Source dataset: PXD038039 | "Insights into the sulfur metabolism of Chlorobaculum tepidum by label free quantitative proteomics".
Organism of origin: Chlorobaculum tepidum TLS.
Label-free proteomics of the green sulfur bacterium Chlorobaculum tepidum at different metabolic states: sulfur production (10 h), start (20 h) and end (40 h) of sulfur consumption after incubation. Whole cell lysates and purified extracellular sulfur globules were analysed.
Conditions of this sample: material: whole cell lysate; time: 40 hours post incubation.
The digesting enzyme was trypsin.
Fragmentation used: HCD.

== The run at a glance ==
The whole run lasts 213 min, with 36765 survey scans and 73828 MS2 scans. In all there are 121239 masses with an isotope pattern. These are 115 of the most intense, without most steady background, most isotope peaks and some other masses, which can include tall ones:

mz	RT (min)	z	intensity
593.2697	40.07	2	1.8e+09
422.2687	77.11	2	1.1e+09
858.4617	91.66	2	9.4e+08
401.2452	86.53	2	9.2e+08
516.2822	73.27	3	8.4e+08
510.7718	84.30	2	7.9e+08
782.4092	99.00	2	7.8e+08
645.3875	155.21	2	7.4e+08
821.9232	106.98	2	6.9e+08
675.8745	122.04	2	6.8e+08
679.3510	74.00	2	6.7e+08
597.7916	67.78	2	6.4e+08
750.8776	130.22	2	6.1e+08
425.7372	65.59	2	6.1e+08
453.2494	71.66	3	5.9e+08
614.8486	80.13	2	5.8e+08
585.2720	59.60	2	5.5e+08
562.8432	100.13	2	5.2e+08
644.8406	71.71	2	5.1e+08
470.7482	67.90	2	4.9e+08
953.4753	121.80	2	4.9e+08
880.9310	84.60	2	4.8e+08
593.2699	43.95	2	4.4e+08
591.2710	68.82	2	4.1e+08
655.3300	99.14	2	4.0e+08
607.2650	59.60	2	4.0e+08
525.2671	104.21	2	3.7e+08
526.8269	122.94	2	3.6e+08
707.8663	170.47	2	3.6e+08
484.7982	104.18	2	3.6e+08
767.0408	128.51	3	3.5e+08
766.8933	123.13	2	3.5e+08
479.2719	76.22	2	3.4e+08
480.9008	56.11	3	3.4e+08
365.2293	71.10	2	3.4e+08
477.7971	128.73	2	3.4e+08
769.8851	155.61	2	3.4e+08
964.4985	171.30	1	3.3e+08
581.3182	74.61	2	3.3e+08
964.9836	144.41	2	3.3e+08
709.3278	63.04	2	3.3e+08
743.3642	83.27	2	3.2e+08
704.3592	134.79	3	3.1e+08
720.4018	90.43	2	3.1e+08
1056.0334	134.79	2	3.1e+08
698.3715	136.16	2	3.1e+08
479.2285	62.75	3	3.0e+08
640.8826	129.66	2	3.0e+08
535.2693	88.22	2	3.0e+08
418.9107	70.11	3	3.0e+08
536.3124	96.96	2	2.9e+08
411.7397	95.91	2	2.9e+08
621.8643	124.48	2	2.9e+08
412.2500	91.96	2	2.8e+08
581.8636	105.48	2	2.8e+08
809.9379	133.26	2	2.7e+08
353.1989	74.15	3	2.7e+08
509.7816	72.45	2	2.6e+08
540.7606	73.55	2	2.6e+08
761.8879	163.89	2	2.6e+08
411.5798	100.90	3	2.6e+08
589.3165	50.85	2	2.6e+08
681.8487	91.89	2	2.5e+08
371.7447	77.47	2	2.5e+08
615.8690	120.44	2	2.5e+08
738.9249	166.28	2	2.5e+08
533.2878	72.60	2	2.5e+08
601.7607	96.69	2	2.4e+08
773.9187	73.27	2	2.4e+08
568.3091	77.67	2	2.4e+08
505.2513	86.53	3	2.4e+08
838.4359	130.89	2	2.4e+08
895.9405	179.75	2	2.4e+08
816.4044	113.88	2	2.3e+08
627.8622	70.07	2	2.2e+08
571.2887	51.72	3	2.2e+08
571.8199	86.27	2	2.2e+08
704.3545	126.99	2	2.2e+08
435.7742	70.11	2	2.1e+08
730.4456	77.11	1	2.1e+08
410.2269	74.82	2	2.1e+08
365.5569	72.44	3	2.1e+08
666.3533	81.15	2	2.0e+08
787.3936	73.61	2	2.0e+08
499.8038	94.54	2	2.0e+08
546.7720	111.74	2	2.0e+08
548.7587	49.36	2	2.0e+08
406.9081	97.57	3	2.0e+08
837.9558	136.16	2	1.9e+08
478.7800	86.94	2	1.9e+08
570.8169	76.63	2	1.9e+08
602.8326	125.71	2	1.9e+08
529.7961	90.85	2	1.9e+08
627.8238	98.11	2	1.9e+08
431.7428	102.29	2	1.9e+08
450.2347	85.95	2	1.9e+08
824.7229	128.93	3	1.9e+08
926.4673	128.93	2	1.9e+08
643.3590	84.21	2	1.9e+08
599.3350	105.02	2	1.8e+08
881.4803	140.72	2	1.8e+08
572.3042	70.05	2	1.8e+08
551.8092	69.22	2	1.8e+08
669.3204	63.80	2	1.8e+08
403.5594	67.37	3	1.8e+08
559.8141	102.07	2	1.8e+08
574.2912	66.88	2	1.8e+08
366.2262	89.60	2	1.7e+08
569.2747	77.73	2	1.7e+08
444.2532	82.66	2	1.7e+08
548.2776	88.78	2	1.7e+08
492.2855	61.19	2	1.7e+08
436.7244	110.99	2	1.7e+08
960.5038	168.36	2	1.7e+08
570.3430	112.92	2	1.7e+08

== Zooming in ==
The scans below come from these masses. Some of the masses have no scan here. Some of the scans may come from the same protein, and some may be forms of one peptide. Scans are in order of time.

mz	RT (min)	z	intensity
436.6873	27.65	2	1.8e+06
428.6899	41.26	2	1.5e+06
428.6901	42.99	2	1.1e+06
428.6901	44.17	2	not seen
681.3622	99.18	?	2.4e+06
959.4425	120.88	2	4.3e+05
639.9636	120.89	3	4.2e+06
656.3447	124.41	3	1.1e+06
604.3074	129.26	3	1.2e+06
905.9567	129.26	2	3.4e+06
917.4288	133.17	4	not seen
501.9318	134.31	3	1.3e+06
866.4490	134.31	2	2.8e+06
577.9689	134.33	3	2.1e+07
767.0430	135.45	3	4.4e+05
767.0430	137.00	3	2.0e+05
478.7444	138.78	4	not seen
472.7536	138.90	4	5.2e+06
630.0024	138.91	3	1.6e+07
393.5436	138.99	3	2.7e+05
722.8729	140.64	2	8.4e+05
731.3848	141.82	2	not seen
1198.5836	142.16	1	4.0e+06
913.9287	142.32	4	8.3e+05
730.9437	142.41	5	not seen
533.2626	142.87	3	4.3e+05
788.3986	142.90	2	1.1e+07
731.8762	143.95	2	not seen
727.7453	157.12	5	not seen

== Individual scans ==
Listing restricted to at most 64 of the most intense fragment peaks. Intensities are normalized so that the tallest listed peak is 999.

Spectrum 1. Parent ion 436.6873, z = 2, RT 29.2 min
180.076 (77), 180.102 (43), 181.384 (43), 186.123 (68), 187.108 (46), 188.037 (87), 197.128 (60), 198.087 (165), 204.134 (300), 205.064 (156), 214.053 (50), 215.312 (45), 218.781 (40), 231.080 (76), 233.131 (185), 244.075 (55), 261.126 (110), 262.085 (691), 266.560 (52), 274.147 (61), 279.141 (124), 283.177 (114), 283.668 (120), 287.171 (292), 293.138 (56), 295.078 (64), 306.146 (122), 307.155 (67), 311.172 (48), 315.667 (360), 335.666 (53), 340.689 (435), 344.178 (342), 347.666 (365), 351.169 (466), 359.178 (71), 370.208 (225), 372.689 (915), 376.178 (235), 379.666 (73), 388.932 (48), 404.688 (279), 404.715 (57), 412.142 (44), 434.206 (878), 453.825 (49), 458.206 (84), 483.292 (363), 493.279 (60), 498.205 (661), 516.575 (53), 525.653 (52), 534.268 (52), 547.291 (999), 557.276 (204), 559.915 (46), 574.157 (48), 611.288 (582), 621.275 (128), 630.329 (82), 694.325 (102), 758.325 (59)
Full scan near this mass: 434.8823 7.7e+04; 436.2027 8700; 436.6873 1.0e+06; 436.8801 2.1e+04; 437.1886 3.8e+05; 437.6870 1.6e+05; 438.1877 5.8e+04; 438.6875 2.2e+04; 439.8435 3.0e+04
Putative IDs:
- GGM(+15.99)IM(+31.99)MGK | toss-up
- GGM(+15.99)IMM(+31.99)GK | toss-up
Annotation (top candidate): 186.12 is y2-H2O; 187.11 is y2-NH3; 198.09 is b3-CH4SO; 204.13 is y2; 244.08 is b3-H2O; 262.09 is b3; 306.15 is y5^2; 311.17 is b4-CH4SO; 347.67 is y6-CH4SO^2; 379.67 is y6^2; 404.69 is precursor-CH4SO^2; 498.21 is y4; 611.29 is y5; 694.33 is y6-CH4SO; 758.33 is y6

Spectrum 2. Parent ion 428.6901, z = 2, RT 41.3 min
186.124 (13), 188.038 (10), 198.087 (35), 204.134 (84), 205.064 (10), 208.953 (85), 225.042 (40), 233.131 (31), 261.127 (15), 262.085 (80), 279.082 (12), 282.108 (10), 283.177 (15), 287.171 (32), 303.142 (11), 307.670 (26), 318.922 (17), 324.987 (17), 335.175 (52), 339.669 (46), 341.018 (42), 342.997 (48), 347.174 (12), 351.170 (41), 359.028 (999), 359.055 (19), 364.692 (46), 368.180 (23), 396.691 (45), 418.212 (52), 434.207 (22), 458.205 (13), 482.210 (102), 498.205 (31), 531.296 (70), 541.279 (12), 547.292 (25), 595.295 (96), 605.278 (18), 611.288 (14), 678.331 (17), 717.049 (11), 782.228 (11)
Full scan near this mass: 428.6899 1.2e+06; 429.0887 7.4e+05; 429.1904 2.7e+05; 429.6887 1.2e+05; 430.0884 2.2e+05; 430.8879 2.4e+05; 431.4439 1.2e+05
Putative IDs:
- GGM(+15.99)IMM(+15.99)GK | toss-up
- GGM(+15.99)IM(+15.99)MGK | toss-up
Annotation (top candidate): 186.12 is y2-H2O; 198.09 is b3-CH4SO; 204.13 is y2; 262.09 is b3; 287.17 is y3-CH4SO; 351.17 is y3; 396.69 is precursor-CH4SO^2; 418.21 is y4-CH4SO; 482.21 is y4; 531.30 is y5-CH4SO; 595.30 is y5; 678.33 is y6-CH4SO

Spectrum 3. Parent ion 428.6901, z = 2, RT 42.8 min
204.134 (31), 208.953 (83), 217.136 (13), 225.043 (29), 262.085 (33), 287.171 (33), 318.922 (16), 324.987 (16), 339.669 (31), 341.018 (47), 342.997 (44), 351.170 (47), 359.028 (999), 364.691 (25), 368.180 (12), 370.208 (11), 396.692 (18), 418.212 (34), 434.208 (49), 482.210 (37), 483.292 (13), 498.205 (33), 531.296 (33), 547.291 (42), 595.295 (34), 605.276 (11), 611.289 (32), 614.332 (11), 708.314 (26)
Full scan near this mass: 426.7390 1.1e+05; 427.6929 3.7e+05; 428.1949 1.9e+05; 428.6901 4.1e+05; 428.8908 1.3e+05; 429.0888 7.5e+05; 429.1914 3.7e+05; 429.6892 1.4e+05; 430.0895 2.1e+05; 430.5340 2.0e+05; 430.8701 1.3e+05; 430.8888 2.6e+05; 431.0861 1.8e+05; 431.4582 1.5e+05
Putative IDs:
- GGM(+15.99)IMM(+15.99)GK | likely
- GGMIM(+15.99)M(+15.99)GK | long shot
Annotation (top candidate): 204.13 is y2; 262.09 is b3; 287.17 is y3-CH4SO; 351.17 is y3; 396.69 is precursor-CH4SO^2; 418.21 is y4-CH4SO; 482.21 is y4; 531.30 is y5-CH4SO; 595.30 is y5

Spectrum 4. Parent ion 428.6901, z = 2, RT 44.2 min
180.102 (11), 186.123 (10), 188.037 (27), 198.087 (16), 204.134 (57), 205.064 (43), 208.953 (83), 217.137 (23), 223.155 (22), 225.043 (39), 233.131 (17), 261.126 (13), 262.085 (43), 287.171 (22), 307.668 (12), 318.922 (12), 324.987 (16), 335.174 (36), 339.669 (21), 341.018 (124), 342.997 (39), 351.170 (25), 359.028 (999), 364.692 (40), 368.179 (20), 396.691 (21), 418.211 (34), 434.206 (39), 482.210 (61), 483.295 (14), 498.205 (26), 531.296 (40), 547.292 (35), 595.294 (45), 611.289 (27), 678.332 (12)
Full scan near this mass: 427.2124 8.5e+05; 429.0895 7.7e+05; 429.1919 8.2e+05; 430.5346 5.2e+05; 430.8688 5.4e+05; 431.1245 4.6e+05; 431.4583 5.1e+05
Putative IDs:
- GGM(+15.99)IMM(+15.99)GK | toss-up
- GGM(+15.99)IM(+15.99)MGK | toss-up
Annotation (top candidate): 186.12 is y2-H2O; 198.09 is b3-CH4SO; 204.13 is y2; 262.09 is b3; 287.17 is y3-CH4SO; 351.17 is y3; 396.69 is precursor-CH4SO^2; 418.21 is y4-CH4SO; 482.21 is y4; 531.30 is y5-CH4SO; 595.29 is y5; 678.33 is y6-CH4SO

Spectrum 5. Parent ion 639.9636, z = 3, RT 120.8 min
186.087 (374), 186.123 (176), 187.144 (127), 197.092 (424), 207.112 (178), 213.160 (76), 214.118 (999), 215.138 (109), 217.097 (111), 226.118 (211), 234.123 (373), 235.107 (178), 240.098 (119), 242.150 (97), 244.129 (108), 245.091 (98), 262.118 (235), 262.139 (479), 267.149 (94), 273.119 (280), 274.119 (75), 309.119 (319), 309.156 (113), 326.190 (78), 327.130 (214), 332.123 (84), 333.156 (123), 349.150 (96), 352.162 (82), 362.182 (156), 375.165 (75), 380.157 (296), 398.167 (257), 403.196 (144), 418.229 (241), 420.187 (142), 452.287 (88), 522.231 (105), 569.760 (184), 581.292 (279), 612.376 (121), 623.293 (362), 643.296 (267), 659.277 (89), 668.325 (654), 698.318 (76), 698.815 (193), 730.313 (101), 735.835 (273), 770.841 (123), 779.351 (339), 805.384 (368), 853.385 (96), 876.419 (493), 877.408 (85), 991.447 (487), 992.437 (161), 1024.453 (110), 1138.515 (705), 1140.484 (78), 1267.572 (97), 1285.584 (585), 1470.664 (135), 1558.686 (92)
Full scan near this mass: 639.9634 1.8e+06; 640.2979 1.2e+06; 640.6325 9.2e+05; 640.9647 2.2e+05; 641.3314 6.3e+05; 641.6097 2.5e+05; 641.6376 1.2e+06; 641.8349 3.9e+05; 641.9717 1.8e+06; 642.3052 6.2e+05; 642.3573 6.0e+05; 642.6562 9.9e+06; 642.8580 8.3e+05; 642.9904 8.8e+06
Putative IDs:
- VNFSGQFFDAHSYGVDK | near certain
Annotation: 186.09 is internal GQ; 186.12 is a2; 197.09 is b2-NH3; 207.11 is internal FS-CO; 214.12 is b2; 217.10 is internal FS-H2O; 234.12 is internal NF-CO; 235.11 is internal FS; 244.13 is y2-H2O; 262.12 is internal NF; 262.14 is y2; 273.12 is internal SGQ; 333.16 is internal GQF; 349.15 is internal NFS; 403.20 is y7^2; 418.23 is y4; 420.19 is internal FSGQ; 569.76 is y10^2; 581.29 is y5; 643.30 is y11^2; 668.33 is y6; 698.32 is y12-H2O^2; 698.82 is y12-NH3^2; 735.84 is y13^2; 805.38 is y7; 876.42 is y8; 991.45 is y9; 1024.45 is b9-H2O; 1138.52 is y10; 1267.57 is y11-H2O; 1285.58 is y11; 1470.66 is y13

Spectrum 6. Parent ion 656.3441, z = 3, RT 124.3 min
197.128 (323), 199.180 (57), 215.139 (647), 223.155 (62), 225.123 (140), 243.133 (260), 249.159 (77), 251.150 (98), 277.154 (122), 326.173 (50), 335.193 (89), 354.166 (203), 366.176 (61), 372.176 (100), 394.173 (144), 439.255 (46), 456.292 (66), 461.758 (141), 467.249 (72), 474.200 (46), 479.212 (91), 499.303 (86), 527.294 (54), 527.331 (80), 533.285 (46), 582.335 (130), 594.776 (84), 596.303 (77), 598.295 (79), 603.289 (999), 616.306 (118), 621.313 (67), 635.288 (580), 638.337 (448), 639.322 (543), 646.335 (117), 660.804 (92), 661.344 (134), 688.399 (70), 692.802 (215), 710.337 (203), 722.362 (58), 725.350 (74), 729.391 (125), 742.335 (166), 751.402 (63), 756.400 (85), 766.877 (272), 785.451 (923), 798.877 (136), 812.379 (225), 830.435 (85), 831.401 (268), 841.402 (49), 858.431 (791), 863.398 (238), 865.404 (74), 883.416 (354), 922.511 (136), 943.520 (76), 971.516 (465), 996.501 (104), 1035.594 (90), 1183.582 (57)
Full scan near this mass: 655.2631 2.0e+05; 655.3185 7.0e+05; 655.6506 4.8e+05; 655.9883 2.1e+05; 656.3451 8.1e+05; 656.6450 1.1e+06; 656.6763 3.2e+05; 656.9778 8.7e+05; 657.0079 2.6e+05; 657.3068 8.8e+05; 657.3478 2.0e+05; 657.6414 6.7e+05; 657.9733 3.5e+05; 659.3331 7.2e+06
Putative IDs:
- RQTETLELIASENFTSK | near certain
Annotation: 335.19 is y3; 596.30 is y5; 598.30 is b5-H2O; 616.31 is b5; 725.35 is y6; 729.39 is b6; 812.38 is y7; 830.44 is a7; 841.40 is b7-NH3; 858.43 is b7; 865.40 is y8-H2O; 883.42 is y8; 943.52 is a8; 971.52 is b8; 996.50 is y9

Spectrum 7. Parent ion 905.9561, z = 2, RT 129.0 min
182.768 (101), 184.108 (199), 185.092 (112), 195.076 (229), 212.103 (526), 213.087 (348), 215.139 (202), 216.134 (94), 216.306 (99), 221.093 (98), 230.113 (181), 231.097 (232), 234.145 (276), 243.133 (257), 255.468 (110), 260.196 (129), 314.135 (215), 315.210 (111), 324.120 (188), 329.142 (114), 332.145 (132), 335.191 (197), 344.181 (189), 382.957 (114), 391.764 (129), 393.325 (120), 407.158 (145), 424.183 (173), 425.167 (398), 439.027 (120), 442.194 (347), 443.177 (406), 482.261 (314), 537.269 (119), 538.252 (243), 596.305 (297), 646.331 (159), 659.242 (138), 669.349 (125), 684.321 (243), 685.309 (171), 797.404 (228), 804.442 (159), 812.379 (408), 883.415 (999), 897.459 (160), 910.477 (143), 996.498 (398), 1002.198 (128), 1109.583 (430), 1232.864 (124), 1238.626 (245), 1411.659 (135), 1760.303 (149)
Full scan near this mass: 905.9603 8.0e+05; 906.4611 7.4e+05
Relative to scan 6, this peptide measures about 156.11 Da lighter. Recurring here: that scan's y3, y5, y7, y8 and y9.
Putative IDs:
- QTETLELIASENFTSK | near certain
Annotation: 212.10 is b2-H2O; 213.09 is b2-NH3; 215.14 is internal TL; 216.13 is y2-H2O; 230.11 is b2; 231.10 is internal TE; 234.15 is y2; 243.13 is internal LE; 314.14 is internal TET-H2O; 332.15 is internal TET; 335.19 is y3; 344.18 is internal ETL; 442.19 is b4-H2O; 443.18 is b4-NH3; 482.26 is y4; 596.31 is y5; 684.32 is b6-H2O; 685.31 is b6-NH3; 797.40 is b7-H2O; 812.38 is y7; 883.42 is y8; 996.50 is y9; 1109.58 is y10; 1238.63 is y11

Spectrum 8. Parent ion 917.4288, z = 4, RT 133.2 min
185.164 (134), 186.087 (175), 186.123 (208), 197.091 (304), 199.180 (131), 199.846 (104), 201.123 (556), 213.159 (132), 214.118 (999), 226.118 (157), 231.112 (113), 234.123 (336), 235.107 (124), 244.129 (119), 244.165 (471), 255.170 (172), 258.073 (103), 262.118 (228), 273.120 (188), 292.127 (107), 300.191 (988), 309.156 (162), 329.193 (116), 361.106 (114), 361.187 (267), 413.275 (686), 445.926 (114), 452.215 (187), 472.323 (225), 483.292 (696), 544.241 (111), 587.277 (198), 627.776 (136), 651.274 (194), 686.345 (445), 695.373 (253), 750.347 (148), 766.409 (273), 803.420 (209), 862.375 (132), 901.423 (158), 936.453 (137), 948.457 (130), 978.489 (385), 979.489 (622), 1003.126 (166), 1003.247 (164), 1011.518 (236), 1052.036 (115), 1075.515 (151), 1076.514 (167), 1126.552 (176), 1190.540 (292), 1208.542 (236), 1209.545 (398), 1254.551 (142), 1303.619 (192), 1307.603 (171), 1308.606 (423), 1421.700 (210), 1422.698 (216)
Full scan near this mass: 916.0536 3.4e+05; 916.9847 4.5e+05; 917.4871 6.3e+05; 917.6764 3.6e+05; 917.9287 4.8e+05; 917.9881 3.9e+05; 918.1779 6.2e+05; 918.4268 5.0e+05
Putative IDs:
- VNFSGQFFDAHSYGVDKETGIIDM(+15.99)NKVEEM(+15.99)AR | toss-up
Annotation: 186.12 is a2; 197.09 is b2-NH3; 214.12 is b2; 329.19 is y3-CH4SO; 361.19 is b3; 587.28 is y5-CH4SO; 627.78 is y10^2; 651.27 is y5; 686.35 is y6-CH4SO; 750.35 is y6; 901.42 is precursor-CH4SO^4; 948.46 is y16^2; 1075.52 is y19-NH3^2; 1190.54 is y10-CH4SO; 1254.55 is y10
Likely co-fragmented peptide: SLVLIVDDPDAPDPAAPK/2 at m/z 916.98, with 201.12 is b2; 244.17 is y2; 300.19 is b3; 413.28 is b4; 483.29 is y5; 695.37 is y7; 766.41 is y8; 978.49 is y10; 1208.54 is y12; 1307.60 is y13

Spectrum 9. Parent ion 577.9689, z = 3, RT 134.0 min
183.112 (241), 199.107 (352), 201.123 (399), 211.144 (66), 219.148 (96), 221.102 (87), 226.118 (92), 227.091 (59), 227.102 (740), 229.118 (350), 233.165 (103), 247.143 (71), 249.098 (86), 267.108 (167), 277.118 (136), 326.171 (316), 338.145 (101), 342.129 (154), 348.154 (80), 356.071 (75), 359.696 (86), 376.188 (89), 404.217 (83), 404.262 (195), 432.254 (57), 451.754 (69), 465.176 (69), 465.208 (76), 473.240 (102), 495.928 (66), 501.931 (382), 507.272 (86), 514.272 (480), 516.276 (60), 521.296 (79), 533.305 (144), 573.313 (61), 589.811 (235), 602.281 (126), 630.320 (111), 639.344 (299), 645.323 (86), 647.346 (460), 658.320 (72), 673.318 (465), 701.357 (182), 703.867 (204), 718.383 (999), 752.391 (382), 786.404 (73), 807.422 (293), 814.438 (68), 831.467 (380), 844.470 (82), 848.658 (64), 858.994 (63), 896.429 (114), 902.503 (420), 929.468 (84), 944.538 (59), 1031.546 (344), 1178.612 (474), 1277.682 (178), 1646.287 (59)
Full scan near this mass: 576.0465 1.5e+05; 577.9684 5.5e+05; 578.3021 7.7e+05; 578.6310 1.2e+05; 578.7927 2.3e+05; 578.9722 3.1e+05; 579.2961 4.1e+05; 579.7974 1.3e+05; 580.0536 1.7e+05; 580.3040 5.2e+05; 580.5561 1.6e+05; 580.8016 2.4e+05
Putative IDs:
- LDPEVFEAIANETKR | near certain
Annotation: 199.11 is internal PE-CO; 201.12 is a2; 219.15 is internal VF-CO; 227.10 is internal PE; 229.12 is b2; 247.14 is internal VF; 277.12 is internal FE; 326.17 is b3; 342.13 is internal DPE; 348.15 is internal FEA; 359.70 is y6^2; 376.19 is internal EVF; 404.26 is y3; 451.75 is y8^2; 473.24 is internal PEVF; 501.93 is y13^3; 507.27 is y9-H2O^2; 516.28 is y9^2; 533.31 is y4; 589.81 is y10^2; 602.28 is internal PEVFE; 630.32 is y5-NH3; 639.34 is y11^2; 647.35 is y5; 673.32 is internal PEVFEA; 703.87 is y12^2; 718.38 is y6; 752.39 is y13^2; 814.44 is y7-NH3; 831.47 is y7; 902.50 is y8; 1031.55 is y9; 1178.61 is y10; 1277.68 is y11

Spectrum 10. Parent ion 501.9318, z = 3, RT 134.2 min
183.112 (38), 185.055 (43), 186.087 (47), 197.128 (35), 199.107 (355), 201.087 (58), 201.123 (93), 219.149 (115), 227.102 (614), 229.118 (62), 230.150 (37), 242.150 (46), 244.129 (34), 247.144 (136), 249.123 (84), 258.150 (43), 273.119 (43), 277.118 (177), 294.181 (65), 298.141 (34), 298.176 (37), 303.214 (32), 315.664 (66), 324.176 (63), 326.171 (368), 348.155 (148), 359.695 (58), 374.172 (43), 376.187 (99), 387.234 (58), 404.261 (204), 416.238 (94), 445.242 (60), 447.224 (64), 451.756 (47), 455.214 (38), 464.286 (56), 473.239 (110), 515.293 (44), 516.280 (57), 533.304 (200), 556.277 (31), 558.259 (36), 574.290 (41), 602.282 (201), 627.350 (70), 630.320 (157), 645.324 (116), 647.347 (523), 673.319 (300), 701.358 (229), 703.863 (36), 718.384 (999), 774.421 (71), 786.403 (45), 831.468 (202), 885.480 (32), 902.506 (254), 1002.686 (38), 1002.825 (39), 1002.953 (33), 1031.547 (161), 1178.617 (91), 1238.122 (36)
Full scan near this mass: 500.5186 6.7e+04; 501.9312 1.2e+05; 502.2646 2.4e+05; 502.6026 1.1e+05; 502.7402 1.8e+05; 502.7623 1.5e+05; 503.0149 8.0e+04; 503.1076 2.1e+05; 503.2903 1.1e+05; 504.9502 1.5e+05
Against scan 9, this peptide measures about 228.11 Da lighter. The two peak together, so the shorter may have broken off the longer in the ion source. The peaks in common include scan 9's y6^2, y7, y8, y8^2, y9, y9^2, y10 and y12^2.
Putative IDs:
- PEVFEAIANETKR | near certain
Annotation: 186.09 is internal AN; 199.11 is a2; 201.09 is internal EA; 201.12 is internal EV-CO; 219.15 is internal VF-CO; 227.10 is b2; 229.12 is internal EV; 230.15 is internal TK; 247.14 is internal VF; 249.12 is internal FE-CO; 258.15 is y4-H2O^2; 277.12 is internal FE; 298.18 is a3; 303.21 is y2; 315.66 is y5-NH3^2; 324.18 is y5^2; 326.17 is b3; 348.16 is internal FEA; 359.70 is y6^2; 376.19 is internal EVF; 387.23 is y3-NH3; 404.26 is y3; 416.24 is y7^2; 445.24 is a4; 447.22 is internal VFEA; 451.76 is y8^2; 473.24 is b4; 515.29 is y4-H2O; 516.28 is y9^2; 533.30 is y4; 574.29 is a5; 602.28 is b5; 630.32 is y5-NH3; 645.32 is a6; 647.35 is y5; 673.32 is b6; 701.36 is y6-NH3; 703.86 is y12^2; 718.38 is y6; 786.40 is b7; 831.47 is y7; 885.48 is y8-NH3; 902.51 is y8; 1031.55 is y9; 1178.62 is y10

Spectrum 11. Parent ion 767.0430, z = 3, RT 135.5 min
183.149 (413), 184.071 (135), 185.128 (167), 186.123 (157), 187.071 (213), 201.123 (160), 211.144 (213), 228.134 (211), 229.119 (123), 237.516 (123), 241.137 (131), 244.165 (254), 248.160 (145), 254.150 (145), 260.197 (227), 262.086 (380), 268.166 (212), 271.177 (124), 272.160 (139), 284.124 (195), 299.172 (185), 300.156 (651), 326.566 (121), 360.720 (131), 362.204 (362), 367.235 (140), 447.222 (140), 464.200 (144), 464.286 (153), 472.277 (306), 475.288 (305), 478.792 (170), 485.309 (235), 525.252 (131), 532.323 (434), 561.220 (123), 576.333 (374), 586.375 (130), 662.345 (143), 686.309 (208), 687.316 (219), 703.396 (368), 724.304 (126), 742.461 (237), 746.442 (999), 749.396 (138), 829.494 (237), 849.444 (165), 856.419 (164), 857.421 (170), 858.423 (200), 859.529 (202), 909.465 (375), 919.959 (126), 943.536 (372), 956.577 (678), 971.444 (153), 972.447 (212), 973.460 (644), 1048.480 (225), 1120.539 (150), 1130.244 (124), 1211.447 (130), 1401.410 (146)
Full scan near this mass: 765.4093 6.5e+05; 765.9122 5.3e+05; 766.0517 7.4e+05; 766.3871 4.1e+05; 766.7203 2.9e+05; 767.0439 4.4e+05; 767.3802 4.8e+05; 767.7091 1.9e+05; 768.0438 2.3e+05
Putative IDs:
- GGM(+15.99)IM(+15.99)MGKDFENPLGLTINTK | toss-up
- GGM(+15.99)IMM(+15.99)GKDFENPLGLTINTK | toss-up
Annotation (top candidate): 248.16 is y2; 254.15 is internal GLT-H2O; 262.09 is b3; 268.17 is internal PLG; 272.16 is internal GLT; 362.20 is y3; 464.20 is internal M(+15.99)MGK; 475.29 is y4; 478.79 is y9^2; 576.33 is y5; 746.44 is y7; 859.53 is y8; 956.58 is y9
Likely co-fragmented peptide: LGGAIDAVVGAGSGTVDGLSYSSSR/3 at m/z 766.05, with 228.13 is b3; 299.17 is b4; 686.31 is y6; 856.42 is y8; 971.44 is y9

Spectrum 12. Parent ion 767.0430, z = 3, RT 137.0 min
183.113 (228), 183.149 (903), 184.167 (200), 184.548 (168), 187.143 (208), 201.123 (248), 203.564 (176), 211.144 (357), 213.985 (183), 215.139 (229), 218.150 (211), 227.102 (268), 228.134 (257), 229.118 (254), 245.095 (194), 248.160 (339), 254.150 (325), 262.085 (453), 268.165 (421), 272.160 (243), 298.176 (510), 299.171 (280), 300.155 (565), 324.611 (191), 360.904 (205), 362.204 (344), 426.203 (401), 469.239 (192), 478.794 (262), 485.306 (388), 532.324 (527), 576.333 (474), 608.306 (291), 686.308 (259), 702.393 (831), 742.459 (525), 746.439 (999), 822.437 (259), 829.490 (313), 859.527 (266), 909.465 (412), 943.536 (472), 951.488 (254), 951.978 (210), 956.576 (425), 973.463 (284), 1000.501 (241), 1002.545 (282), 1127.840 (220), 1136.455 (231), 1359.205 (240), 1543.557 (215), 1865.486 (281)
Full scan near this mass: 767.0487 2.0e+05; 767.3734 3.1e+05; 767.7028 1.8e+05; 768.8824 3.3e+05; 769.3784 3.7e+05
Putative IDs:
- GGM(+15.99)IM(+15.99)MGKDFENPLGLTINTK | toss-up
- GGM(+15.99)IMM(+15.99)GKDFENPLGLTINTK | toss-up
Annotation (top candidate): 248.16 is y2; 254.15 is internal GLT-H2O; 262.09 is b3; 268.17 is internal PLG; 272.16 is internal GLT; 362.20 is y3; 478.79 is y9^2; 576.33 is y5; 746.44 is y7; 859.53 is y8; 956.58 is y9

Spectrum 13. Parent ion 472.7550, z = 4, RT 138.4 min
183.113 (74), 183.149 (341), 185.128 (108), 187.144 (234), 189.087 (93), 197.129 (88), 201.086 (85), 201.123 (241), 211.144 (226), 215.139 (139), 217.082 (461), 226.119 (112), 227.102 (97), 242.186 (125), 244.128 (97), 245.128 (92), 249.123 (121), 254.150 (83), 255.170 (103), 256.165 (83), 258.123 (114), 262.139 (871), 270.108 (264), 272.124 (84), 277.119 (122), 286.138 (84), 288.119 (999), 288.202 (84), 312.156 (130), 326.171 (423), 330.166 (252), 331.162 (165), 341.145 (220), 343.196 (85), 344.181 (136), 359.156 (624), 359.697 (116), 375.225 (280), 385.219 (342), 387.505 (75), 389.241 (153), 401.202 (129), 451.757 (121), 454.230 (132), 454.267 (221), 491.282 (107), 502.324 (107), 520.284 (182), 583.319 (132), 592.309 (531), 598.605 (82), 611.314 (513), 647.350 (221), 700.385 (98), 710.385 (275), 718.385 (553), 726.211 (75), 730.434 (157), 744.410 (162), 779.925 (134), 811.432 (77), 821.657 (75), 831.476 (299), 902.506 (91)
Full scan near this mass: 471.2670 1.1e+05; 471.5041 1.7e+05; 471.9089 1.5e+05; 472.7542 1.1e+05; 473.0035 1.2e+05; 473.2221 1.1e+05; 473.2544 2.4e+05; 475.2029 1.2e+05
Compared with scan 9, this peptide measures about 156.11 Da heavier. Shared peaks include that scan's y5, y6, y6^2, y7, y8 and y8^2. Shifted by that mass: that scan's b2 to 385.22 (b3 here).
Putative IDs:
- RLDPEVFEAIANETKR | very likely
Annotation: 256.17 is internal AIA; 326.17 is internal LDP; 359.70 is y6^2; 385.22 is b3; 451.76 is y8^2; 583.32 is a5; 611.31 is b5; 647.35 is y5; 710.39 is b6; 718.39 is y6; 831.48 is y7; 902.51 is y8

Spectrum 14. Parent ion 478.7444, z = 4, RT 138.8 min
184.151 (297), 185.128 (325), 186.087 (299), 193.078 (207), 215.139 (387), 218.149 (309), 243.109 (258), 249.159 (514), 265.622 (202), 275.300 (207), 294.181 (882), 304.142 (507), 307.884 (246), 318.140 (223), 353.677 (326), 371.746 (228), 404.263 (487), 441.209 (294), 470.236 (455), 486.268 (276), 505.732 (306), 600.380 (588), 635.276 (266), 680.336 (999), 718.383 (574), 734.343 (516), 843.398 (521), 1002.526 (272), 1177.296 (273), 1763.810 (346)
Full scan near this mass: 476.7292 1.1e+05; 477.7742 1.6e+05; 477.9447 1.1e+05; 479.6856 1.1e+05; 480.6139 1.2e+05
Putative IDs:
- RLDPEVFEAIANETKR and an aluminium ion in place of three protons (+23.958 Da), position not fixed by the fragments | toss-up
Annotation: 318.14 is b5^2; 404.26 is y3; 441.21 is b7^2; 505.73 is b8^2; 635.28 is b5; 718.38 is y6; 734.34 is b6

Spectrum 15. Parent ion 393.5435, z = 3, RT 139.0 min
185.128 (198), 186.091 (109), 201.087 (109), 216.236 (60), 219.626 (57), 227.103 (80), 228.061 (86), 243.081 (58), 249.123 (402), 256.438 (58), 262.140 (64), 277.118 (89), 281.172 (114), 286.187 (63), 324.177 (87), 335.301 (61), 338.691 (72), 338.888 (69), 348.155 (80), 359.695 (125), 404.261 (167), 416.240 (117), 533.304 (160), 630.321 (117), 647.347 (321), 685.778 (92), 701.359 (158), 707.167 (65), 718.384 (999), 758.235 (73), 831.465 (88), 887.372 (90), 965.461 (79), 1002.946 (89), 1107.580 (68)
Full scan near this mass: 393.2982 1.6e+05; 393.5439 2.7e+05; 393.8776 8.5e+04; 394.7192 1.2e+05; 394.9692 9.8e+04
Relative to scan 10, this peptide measures about 325.16 Da lighter. Recurring here: that scan's y3, y4, y5, y5^2, y6, y6^2, y7 and y7^2. Shifted by that mass: that scan's b5 to 277.12 (b2 here), b6 to 348.16 (b3 here).
Putative IDs:
- FEAIANETKR | near certain
Annotation: 185.13 is internal AI; 201.09 is internal EA; 249.12 is a2; 277.12 is b2; 286.19 is y2-NH3; 324.18 is y5^2; 348.16 is b3; 359.70 is y6^2; 404.26 is y3; 416.24 is y7^2; 533.30 is y4; 630.32 is y5-NH3; 647.35 is y5; 701.36 is y6-NH3; 718.38 is y6; 831.47 is y7

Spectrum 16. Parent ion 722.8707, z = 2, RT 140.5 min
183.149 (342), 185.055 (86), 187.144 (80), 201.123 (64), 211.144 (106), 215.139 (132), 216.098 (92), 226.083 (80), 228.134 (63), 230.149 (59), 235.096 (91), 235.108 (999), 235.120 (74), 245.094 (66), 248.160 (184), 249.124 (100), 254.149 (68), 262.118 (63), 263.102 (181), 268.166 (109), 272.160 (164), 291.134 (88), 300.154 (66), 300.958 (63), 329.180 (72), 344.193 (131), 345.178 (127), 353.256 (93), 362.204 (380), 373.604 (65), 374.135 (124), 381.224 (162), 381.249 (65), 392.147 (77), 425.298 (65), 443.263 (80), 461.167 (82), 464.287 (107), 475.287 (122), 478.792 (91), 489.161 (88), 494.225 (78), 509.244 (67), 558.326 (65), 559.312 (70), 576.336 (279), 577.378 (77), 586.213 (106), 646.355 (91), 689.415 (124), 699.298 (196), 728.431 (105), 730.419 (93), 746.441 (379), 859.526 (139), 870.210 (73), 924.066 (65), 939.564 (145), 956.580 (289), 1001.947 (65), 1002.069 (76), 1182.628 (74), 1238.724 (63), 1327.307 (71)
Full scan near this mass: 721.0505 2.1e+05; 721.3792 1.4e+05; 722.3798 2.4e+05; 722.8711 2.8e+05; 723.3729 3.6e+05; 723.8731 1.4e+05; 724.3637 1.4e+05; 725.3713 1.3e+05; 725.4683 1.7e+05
Putative IDs:
- DFEN(-17.03)PLGLTINTK | very likely
Annotation: 183.15 is internal PL-CO; 187.14 is internal LT-CO; 211.14 is internal PL; 215.14 is internal LT; 216.10 is internal NT; 228.13 is internal IN; 230.15 is y2-H2O; 235.11 is a2; 245.09 is b2-H2O; 248.16 is y2; 254.15 is internal GLT-H2O; 263.10 is b2; 268.17 is internal PLG; 272.16 is internal GLT; 329.18 is internal TIN; 344.19 is y3-H2O; 345.18 is y3-NH3; 362.20 is y3; 374.14 is b3-H2O; 381.25 is internal PLGL; 392.15 is b3; 461.17 is a4; 475.29 is y4; 478.79 is y9^2; 489.16 is b4; 558.33 is y5-H2O; 559.31 is y5-NH3; 576.34 is y5; 586.21 is b5; 689.42 is y6; 699.30 is b6; 728.43 is y7-H2O; 746.44 is y7; 859.53 is y8; 956.58 is y9; 1182.63 is y11

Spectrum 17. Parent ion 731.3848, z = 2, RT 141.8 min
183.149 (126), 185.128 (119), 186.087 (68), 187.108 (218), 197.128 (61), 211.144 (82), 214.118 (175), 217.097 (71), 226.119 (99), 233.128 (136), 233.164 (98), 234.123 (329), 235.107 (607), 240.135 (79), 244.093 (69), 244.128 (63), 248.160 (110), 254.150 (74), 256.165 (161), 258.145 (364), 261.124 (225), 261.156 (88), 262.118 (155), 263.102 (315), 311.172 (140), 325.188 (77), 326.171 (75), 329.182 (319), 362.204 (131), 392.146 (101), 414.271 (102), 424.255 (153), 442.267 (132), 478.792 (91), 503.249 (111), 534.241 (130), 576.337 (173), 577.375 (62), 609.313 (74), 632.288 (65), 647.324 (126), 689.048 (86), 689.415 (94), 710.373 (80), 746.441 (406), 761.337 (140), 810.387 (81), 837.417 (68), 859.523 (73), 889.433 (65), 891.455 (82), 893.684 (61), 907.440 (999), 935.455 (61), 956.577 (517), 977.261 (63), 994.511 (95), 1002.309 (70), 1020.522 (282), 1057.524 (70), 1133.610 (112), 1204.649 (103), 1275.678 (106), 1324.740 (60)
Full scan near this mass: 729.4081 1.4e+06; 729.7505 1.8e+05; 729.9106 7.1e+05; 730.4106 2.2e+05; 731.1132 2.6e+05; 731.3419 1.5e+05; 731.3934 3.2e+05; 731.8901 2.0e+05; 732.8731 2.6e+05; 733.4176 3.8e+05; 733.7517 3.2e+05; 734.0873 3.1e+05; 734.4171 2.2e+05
Compared with scan 16, this peptide measures about 17.03 Da heavier. Shared peaks include that scan's y2, y3, y5, y6, y7, y8, y9 and y9^2.
Putative IDs:
- DFENPLGLTINTK | near certain
Annotation: 235.11 is a2; 248.16 is y2; 263.10 is b2; 325.19 is internal NPL; 362.20 is y3; 392.15 is b3; 478.79 is y9^2; 576.34 is y5; 689.42 is y6; 746.44 is y7; 859.52 is y8; 956.58 is y9
Likely co-fragmented peptide: SVAALIPYIEEEK/2 at m/z 731.39, with 187.11 is b2; 258.15 is b3; 329.18 is b4; 442.27 is b5; 534.24 is y4; 647.32 is y5; 810.39 is y6; 907.44 is y7; 1020.52 is y8; 1133.61 is y9; 1204.65 is y10; 1275.68 is y11

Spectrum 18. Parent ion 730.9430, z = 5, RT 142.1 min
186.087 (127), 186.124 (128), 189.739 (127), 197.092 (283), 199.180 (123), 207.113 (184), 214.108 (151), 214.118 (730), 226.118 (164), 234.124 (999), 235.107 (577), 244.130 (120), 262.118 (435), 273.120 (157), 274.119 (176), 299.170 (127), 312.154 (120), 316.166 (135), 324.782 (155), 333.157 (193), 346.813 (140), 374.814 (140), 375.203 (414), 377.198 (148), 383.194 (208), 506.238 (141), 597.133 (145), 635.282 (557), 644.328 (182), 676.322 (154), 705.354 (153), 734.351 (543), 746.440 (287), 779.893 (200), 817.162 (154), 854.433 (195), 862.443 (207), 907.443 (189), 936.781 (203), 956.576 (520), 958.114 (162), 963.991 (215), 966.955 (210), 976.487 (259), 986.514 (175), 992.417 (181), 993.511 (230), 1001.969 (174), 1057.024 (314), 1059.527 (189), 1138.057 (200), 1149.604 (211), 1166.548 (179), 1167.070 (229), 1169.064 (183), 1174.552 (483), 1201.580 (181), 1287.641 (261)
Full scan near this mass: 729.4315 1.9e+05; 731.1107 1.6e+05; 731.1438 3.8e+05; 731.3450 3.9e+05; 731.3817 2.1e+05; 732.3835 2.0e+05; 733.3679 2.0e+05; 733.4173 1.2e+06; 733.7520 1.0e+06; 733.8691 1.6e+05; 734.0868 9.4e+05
Putative IDs:
- VNFSGQFFDAHSYGVDKETGIIDM(+15.99)NKVEEMAR | very likely
Annotation: 186.12 is a2; 197.09 is b2-NH3; 214.12 is b2; 273.12 is internal SGQ; 333.16 is internal GQF; 377.20 is y3; 506.24 is y4; 635.28 is y5; 676.32 is y11^2; 734.35 is y6; 862.44 is y7; 976.49 is y8; 1059.53 is y9-CH4SO; 1174.55 is y10-CH4SO; 1287.64 is y11-CH4SO

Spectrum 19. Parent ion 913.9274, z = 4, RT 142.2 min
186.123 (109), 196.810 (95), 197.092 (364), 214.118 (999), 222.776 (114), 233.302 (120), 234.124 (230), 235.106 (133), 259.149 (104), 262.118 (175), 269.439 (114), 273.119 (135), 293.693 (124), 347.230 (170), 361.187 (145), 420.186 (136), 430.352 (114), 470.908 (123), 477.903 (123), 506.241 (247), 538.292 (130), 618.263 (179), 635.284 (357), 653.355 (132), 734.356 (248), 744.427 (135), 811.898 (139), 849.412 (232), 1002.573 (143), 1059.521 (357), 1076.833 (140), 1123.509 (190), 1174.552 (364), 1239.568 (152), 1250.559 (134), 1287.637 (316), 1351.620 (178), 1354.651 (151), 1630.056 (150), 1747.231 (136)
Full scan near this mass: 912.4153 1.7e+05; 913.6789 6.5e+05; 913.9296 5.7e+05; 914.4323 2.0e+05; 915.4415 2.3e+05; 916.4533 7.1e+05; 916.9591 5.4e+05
Putative IDs:
- VNFSGQFFDAHSYGVDKETGIIDM(+15.99)NKVEEMAR at M+2 | very likely
Annotation: 186.12 is a2; 197.09 is b2-NH3; 214.12 is b2; 234.12 is internal NF-CO; 235.11 is internal FS; 262.12 is internal NF; 273.12 is internal SGQ; 361.19 is b3; 420.19 is internal FSGQ; 506.24 is y4; 618.26 is y5-NH3; 635.28 is y5; 734.36 is y6; 811.90 is y14^2; 1059.52 is y9-CH4SO; 1123.51 is y9; 1174.55 is y10-CH4SO; 1250.56 is b11; 1287.64 is y11-CH4SO; 1351.62 is y11

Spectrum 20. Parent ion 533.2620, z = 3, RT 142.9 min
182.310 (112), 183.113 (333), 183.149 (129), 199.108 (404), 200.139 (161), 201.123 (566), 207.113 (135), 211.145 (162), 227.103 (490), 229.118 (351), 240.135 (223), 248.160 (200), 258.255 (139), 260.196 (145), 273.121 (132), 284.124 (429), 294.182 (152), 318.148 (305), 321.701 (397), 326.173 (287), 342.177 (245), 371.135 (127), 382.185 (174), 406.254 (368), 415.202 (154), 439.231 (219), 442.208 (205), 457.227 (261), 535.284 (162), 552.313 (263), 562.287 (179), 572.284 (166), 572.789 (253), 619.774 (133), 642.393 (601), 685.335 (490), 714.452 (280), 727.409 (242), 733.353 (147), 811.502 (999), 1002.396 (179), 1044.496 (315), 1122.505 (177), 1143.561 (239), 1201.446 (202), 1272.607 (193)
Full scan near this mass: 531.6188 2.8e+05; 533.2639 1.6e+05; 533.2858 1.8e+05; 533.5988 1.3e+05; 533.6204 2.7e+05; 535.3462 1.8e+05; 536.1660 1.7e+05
Putative IDs:
- LDPEVFEAIANETK with a sodium ion in place of a proton (+21.982 Da) (unlocalised) | toss-up
Annotation: 201.12 is a2; 229.12 is b2; 248.16 is y2; 326.17 is b3; 457.23 is y12^3; 562.29 is y5; 572.28 is y10^2; 685.34 is y12^2; 1044.50 is y9; 1143.56 is y10; 1272.61 is y11

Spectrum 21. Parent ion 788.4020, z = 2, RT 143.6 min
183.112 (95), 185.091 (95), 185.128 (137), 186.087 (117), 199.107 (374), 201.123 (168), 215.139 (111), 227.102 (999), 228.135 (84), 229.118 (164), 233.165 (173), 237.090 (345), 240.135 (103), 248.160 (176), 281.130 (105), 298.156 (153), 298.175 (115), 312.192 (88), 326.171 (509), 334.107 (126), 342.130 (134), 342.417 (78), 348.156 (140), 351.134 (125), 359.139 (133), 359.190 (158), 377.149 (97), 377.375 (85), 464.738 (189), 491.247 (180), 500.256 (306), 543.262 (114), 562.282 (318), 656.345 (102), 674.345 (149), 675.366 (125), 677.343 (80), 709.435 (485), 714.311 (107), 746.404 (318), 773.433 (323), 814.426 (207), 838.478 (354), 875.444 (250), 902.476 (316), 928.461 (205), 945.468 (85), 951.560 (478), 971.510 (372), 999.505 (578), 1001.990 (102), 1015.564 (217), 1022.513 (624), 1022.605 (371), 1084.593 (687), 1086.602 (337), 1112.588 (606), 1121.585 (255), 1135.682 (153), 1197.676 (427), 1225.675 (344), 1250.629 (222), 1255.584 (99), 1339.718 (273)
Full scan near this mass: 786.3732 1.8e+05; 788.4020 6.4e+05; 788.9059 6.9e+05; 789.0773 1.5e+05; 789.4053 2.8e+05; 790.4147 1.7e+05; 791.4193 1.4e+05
Compared with scan 9, this peptide measures about 156.10 Da lighter. Shared peaks include scan 9's b2 and b3. Moved by the same mass: that scan's y3 to 248.16 (y2 here), y5 to 491.25 (y4 here), y6 to 562.28 (y5 here), y7 to 675.37 (y6 here), y8 to 746.40 (y7 here).
Putative IDs:
- LDPEVFEAIANETK | near certain
Annotation: 201.12 is a2; 229.12 is b2; 248.16 is y2; 298.18 is a3; 326.17 is b3; 342.13 is internal DPE; 348.16 is internal FEA; 359.19 is y3-H2O; 491.25 is y4; 562.28 is y5; 674.35 is y12^2; 675.37 is y6; 746.40 is y7; 875.44 is y8; 1022.51 is y9; 1121.59 is y10; 1250.63 is y11

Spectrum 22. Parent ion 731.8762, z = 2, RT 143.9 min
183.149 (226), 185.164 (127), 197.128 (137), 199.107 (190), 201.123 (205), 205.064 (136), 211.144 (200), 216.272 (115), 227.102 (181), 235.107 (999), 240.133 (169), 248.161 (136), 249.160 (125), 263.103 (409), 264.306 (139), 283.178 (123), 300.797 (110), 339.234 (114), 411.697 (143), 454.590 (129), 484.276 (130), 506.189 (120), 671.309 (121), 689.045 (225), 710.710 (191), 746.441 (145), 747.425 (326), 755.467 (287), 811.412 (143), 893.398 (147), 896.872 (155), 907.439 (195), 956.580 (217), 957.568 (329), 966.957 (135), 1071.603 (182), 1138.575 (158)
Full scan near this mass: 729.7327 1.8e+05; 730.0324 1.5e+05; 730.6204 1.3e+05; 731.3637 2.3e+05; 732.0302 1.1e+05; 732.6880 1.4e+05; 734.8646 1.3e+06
Against scan 17, this peptide measures about 0.98 Da heavier. Shared peaks include that scan's b2 and y2. Moved by the same mass: that scan's y7 to 747.43, y9 to 957.57.
Putative IDs:
- DFENPLGLTIN(+0.98)TK | likely
Annotation: 235.11 is a2; 248.16 is y2; 263.10 is b2; 506.19 is b4; 747.43 is y7; 957.57 is y9; 1071.60 is y10

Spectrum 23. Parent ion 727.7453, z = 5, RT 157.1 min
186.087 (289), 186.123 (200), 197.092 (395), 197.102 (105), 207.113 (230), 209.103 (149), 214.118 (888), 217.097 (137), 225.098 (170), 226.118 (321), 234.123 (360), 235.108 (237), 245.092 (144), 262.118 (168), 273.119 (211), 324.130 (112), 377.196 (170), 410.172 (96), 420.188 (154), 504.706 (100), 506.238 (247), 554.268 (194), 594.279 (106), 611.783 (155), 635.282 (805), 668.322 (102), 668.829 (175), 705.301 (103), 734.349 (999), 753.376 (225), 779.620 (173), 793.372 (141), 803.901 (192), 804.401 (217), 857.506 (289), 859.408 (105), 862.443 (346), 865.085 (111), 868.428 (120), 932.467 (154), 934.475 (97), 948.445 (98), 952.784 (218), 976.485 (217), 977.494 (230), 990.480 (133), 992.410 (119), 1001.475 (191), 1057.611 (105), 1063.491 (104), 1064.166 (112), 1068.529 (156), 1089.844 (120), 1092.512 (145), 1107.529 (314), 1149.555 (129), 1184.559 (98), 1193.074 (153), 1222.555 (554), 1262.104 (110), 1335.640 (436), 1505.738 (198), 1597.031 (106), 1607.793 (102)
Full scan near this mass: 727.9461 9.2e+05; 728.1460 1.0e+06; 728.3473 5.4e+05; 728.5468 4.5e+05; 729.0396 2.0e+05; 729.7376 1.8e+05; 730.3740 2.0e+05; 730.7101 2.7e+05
Against scan 18, this peptide measures about 15.99 Da lighter. Recurring here: that scan's b2, y3, y4, y5, y6, y7 and y8. Moved by the same mass, divided by the ion's charge: scan 18's y11^2 to 668.32.
Putative IDs:
- VNFSGQFFDAHSYGVDKETGIIDMNKVEEMAR | near certain
Annotation: 186.09 is internal GQ; 186.12 is a2; 197.09 is b2-NH3; 197.10 is internal HS-CO; 207.11 is internal FS-CO; 209.10 is internal AH; 214.12 is b2; 217.10 is internal FS-H2O; 225.10 is internal HS; 234.12 is internal NF-CO; 235.11 is internal FS; 262.12 is internal NF; 273.12 is internal SGQ; 324.13 is internal DAH; 377.20 is y3; 410.17 is internal FFD; 420.19 is internal FSGQ; 506.24 is y4; 554.27 is y9^2; 611.78 is y10^2; 635.28 is y5; 668.32 is y11^2; 734.35 is y6; 753.38 is y13^2; 803.90 is y14^2; 804.40 is y14^2 M+1; 859.41 is y15-H2O^2; 862.44 is y7; 865.09 is y23^3; 868.43 is y15^2; 932.47 is y16^2; 976.49 is y8; 977.49 is y8 M+1; 1001.48 is y26^3; 1107.53 is y9; 1149.56 is y20^2; 1184.56 is y21-NH3^2; 1193.07 is y21^2; 1222.56 is y10; 1335.64 is y11; 1505.74 is y13

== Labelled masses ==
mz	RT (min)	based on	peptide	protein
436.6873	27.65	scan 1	GGM(+15.99)IM(+31.99)MGK (site uncertain)	glyA
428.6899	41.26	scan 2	GGM(+15.99)IMM(+15.99)GK (site uncertain)	glyA
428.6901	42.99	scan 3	GGM(+15.99)IMM(+15.99)GK (site uncertain)	glyA
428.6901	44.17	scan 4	GGM(+15.99)IMM(+15.99)GK (site uncertain)	glyA
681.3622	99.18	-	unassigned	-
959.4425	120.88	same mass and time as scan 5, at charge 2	VNFSGQFFDAHSYGVDK	glyA
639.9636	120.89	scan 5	VNFSGQFFDAHSYGVDK	glyA
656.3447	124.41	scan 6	RQTETLELIASENFTSK	glyA
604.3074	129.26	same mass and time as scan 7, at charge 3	QTETLELIASENFTSK	glyA
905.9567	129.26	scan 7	QTETLELIASENFTSK	glyA
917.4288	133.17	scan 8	VNFSGQFFDAHSYGVDKETGIIDM(+15.99)NKVEEM(+15.99)AR (uncertain)	glyA, if the peptide is right
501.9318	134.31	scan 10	PEVFEAIANETKR	glyA
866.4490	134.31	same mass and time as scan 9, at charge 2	LDPEVFEAIANETKR	glyA
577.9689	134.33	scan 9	LDPEVFEAIANETKR	glyA
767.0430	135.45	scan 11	GGM(+15.99)IM(+15.99)MGKDFENPLGLTINTK (site uncertain)	glyA
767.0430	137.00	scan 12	GGM(+15.99)IM(+15.99)MGKDFENPLGLTINTK (site uncertain)	glyA
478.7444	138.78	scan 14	RLDPEVFEAIANETKR with an aluminium ion in place of three protons (+23.958 Da); the site is not settled (only a guess)	glyA, if the peptide is right
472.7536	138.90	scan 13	RLDPEVFEAIANETKR	glyA
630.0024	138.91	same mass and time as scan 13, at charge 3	RLDPEVFEAIANETKR	glyA
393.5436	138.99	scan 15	FEAIANETKR	glyA
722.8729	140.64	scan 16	DFEN(-17.03)PLGLTINTK	glyA
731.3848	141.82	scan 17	DFENPLGLTINTK	glyA
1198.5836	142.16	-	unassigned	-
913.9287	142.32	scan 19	VNFSGQFFDAHSYGVDKETGIIDM(+15.99)NKVEEMAR at M+2	glyA
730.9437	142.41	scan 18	VNFSGQFFDAHSYGVDKETGIIDM(+15.99)NKVEEMAR	glyA
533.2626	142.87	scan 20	LDPEVFEAIANETK with a sodium ion in place of a proton (+21.982 Da) (unlocalised) (only a guess)	glyA, if the peptide is right
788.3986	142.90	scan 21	LDPEVFEAIANETK	glyA
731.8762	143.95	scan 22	DFENPLGLTIN(+0.98)TK (uncertain)	glyA, if the peptide is right
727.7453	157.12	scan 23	VNFSGQFFDAHSYGVDKETGIIDMNKVEEMAR	glyA

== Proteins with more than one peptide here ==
- Scans 1, 2, 3, 4, 5, 6, 7, 9, 10, 11, 12, 13, 15, 16, 17, 18, 19, 21 and 23: 12 peptides of Serine hydroxymethyltransferase (glyA, Q8KC36). These scans cover residues 8-39, 131-162 and 235-255 of its 440 residues. Scans 8, 14, 20 and 22 may belong here too.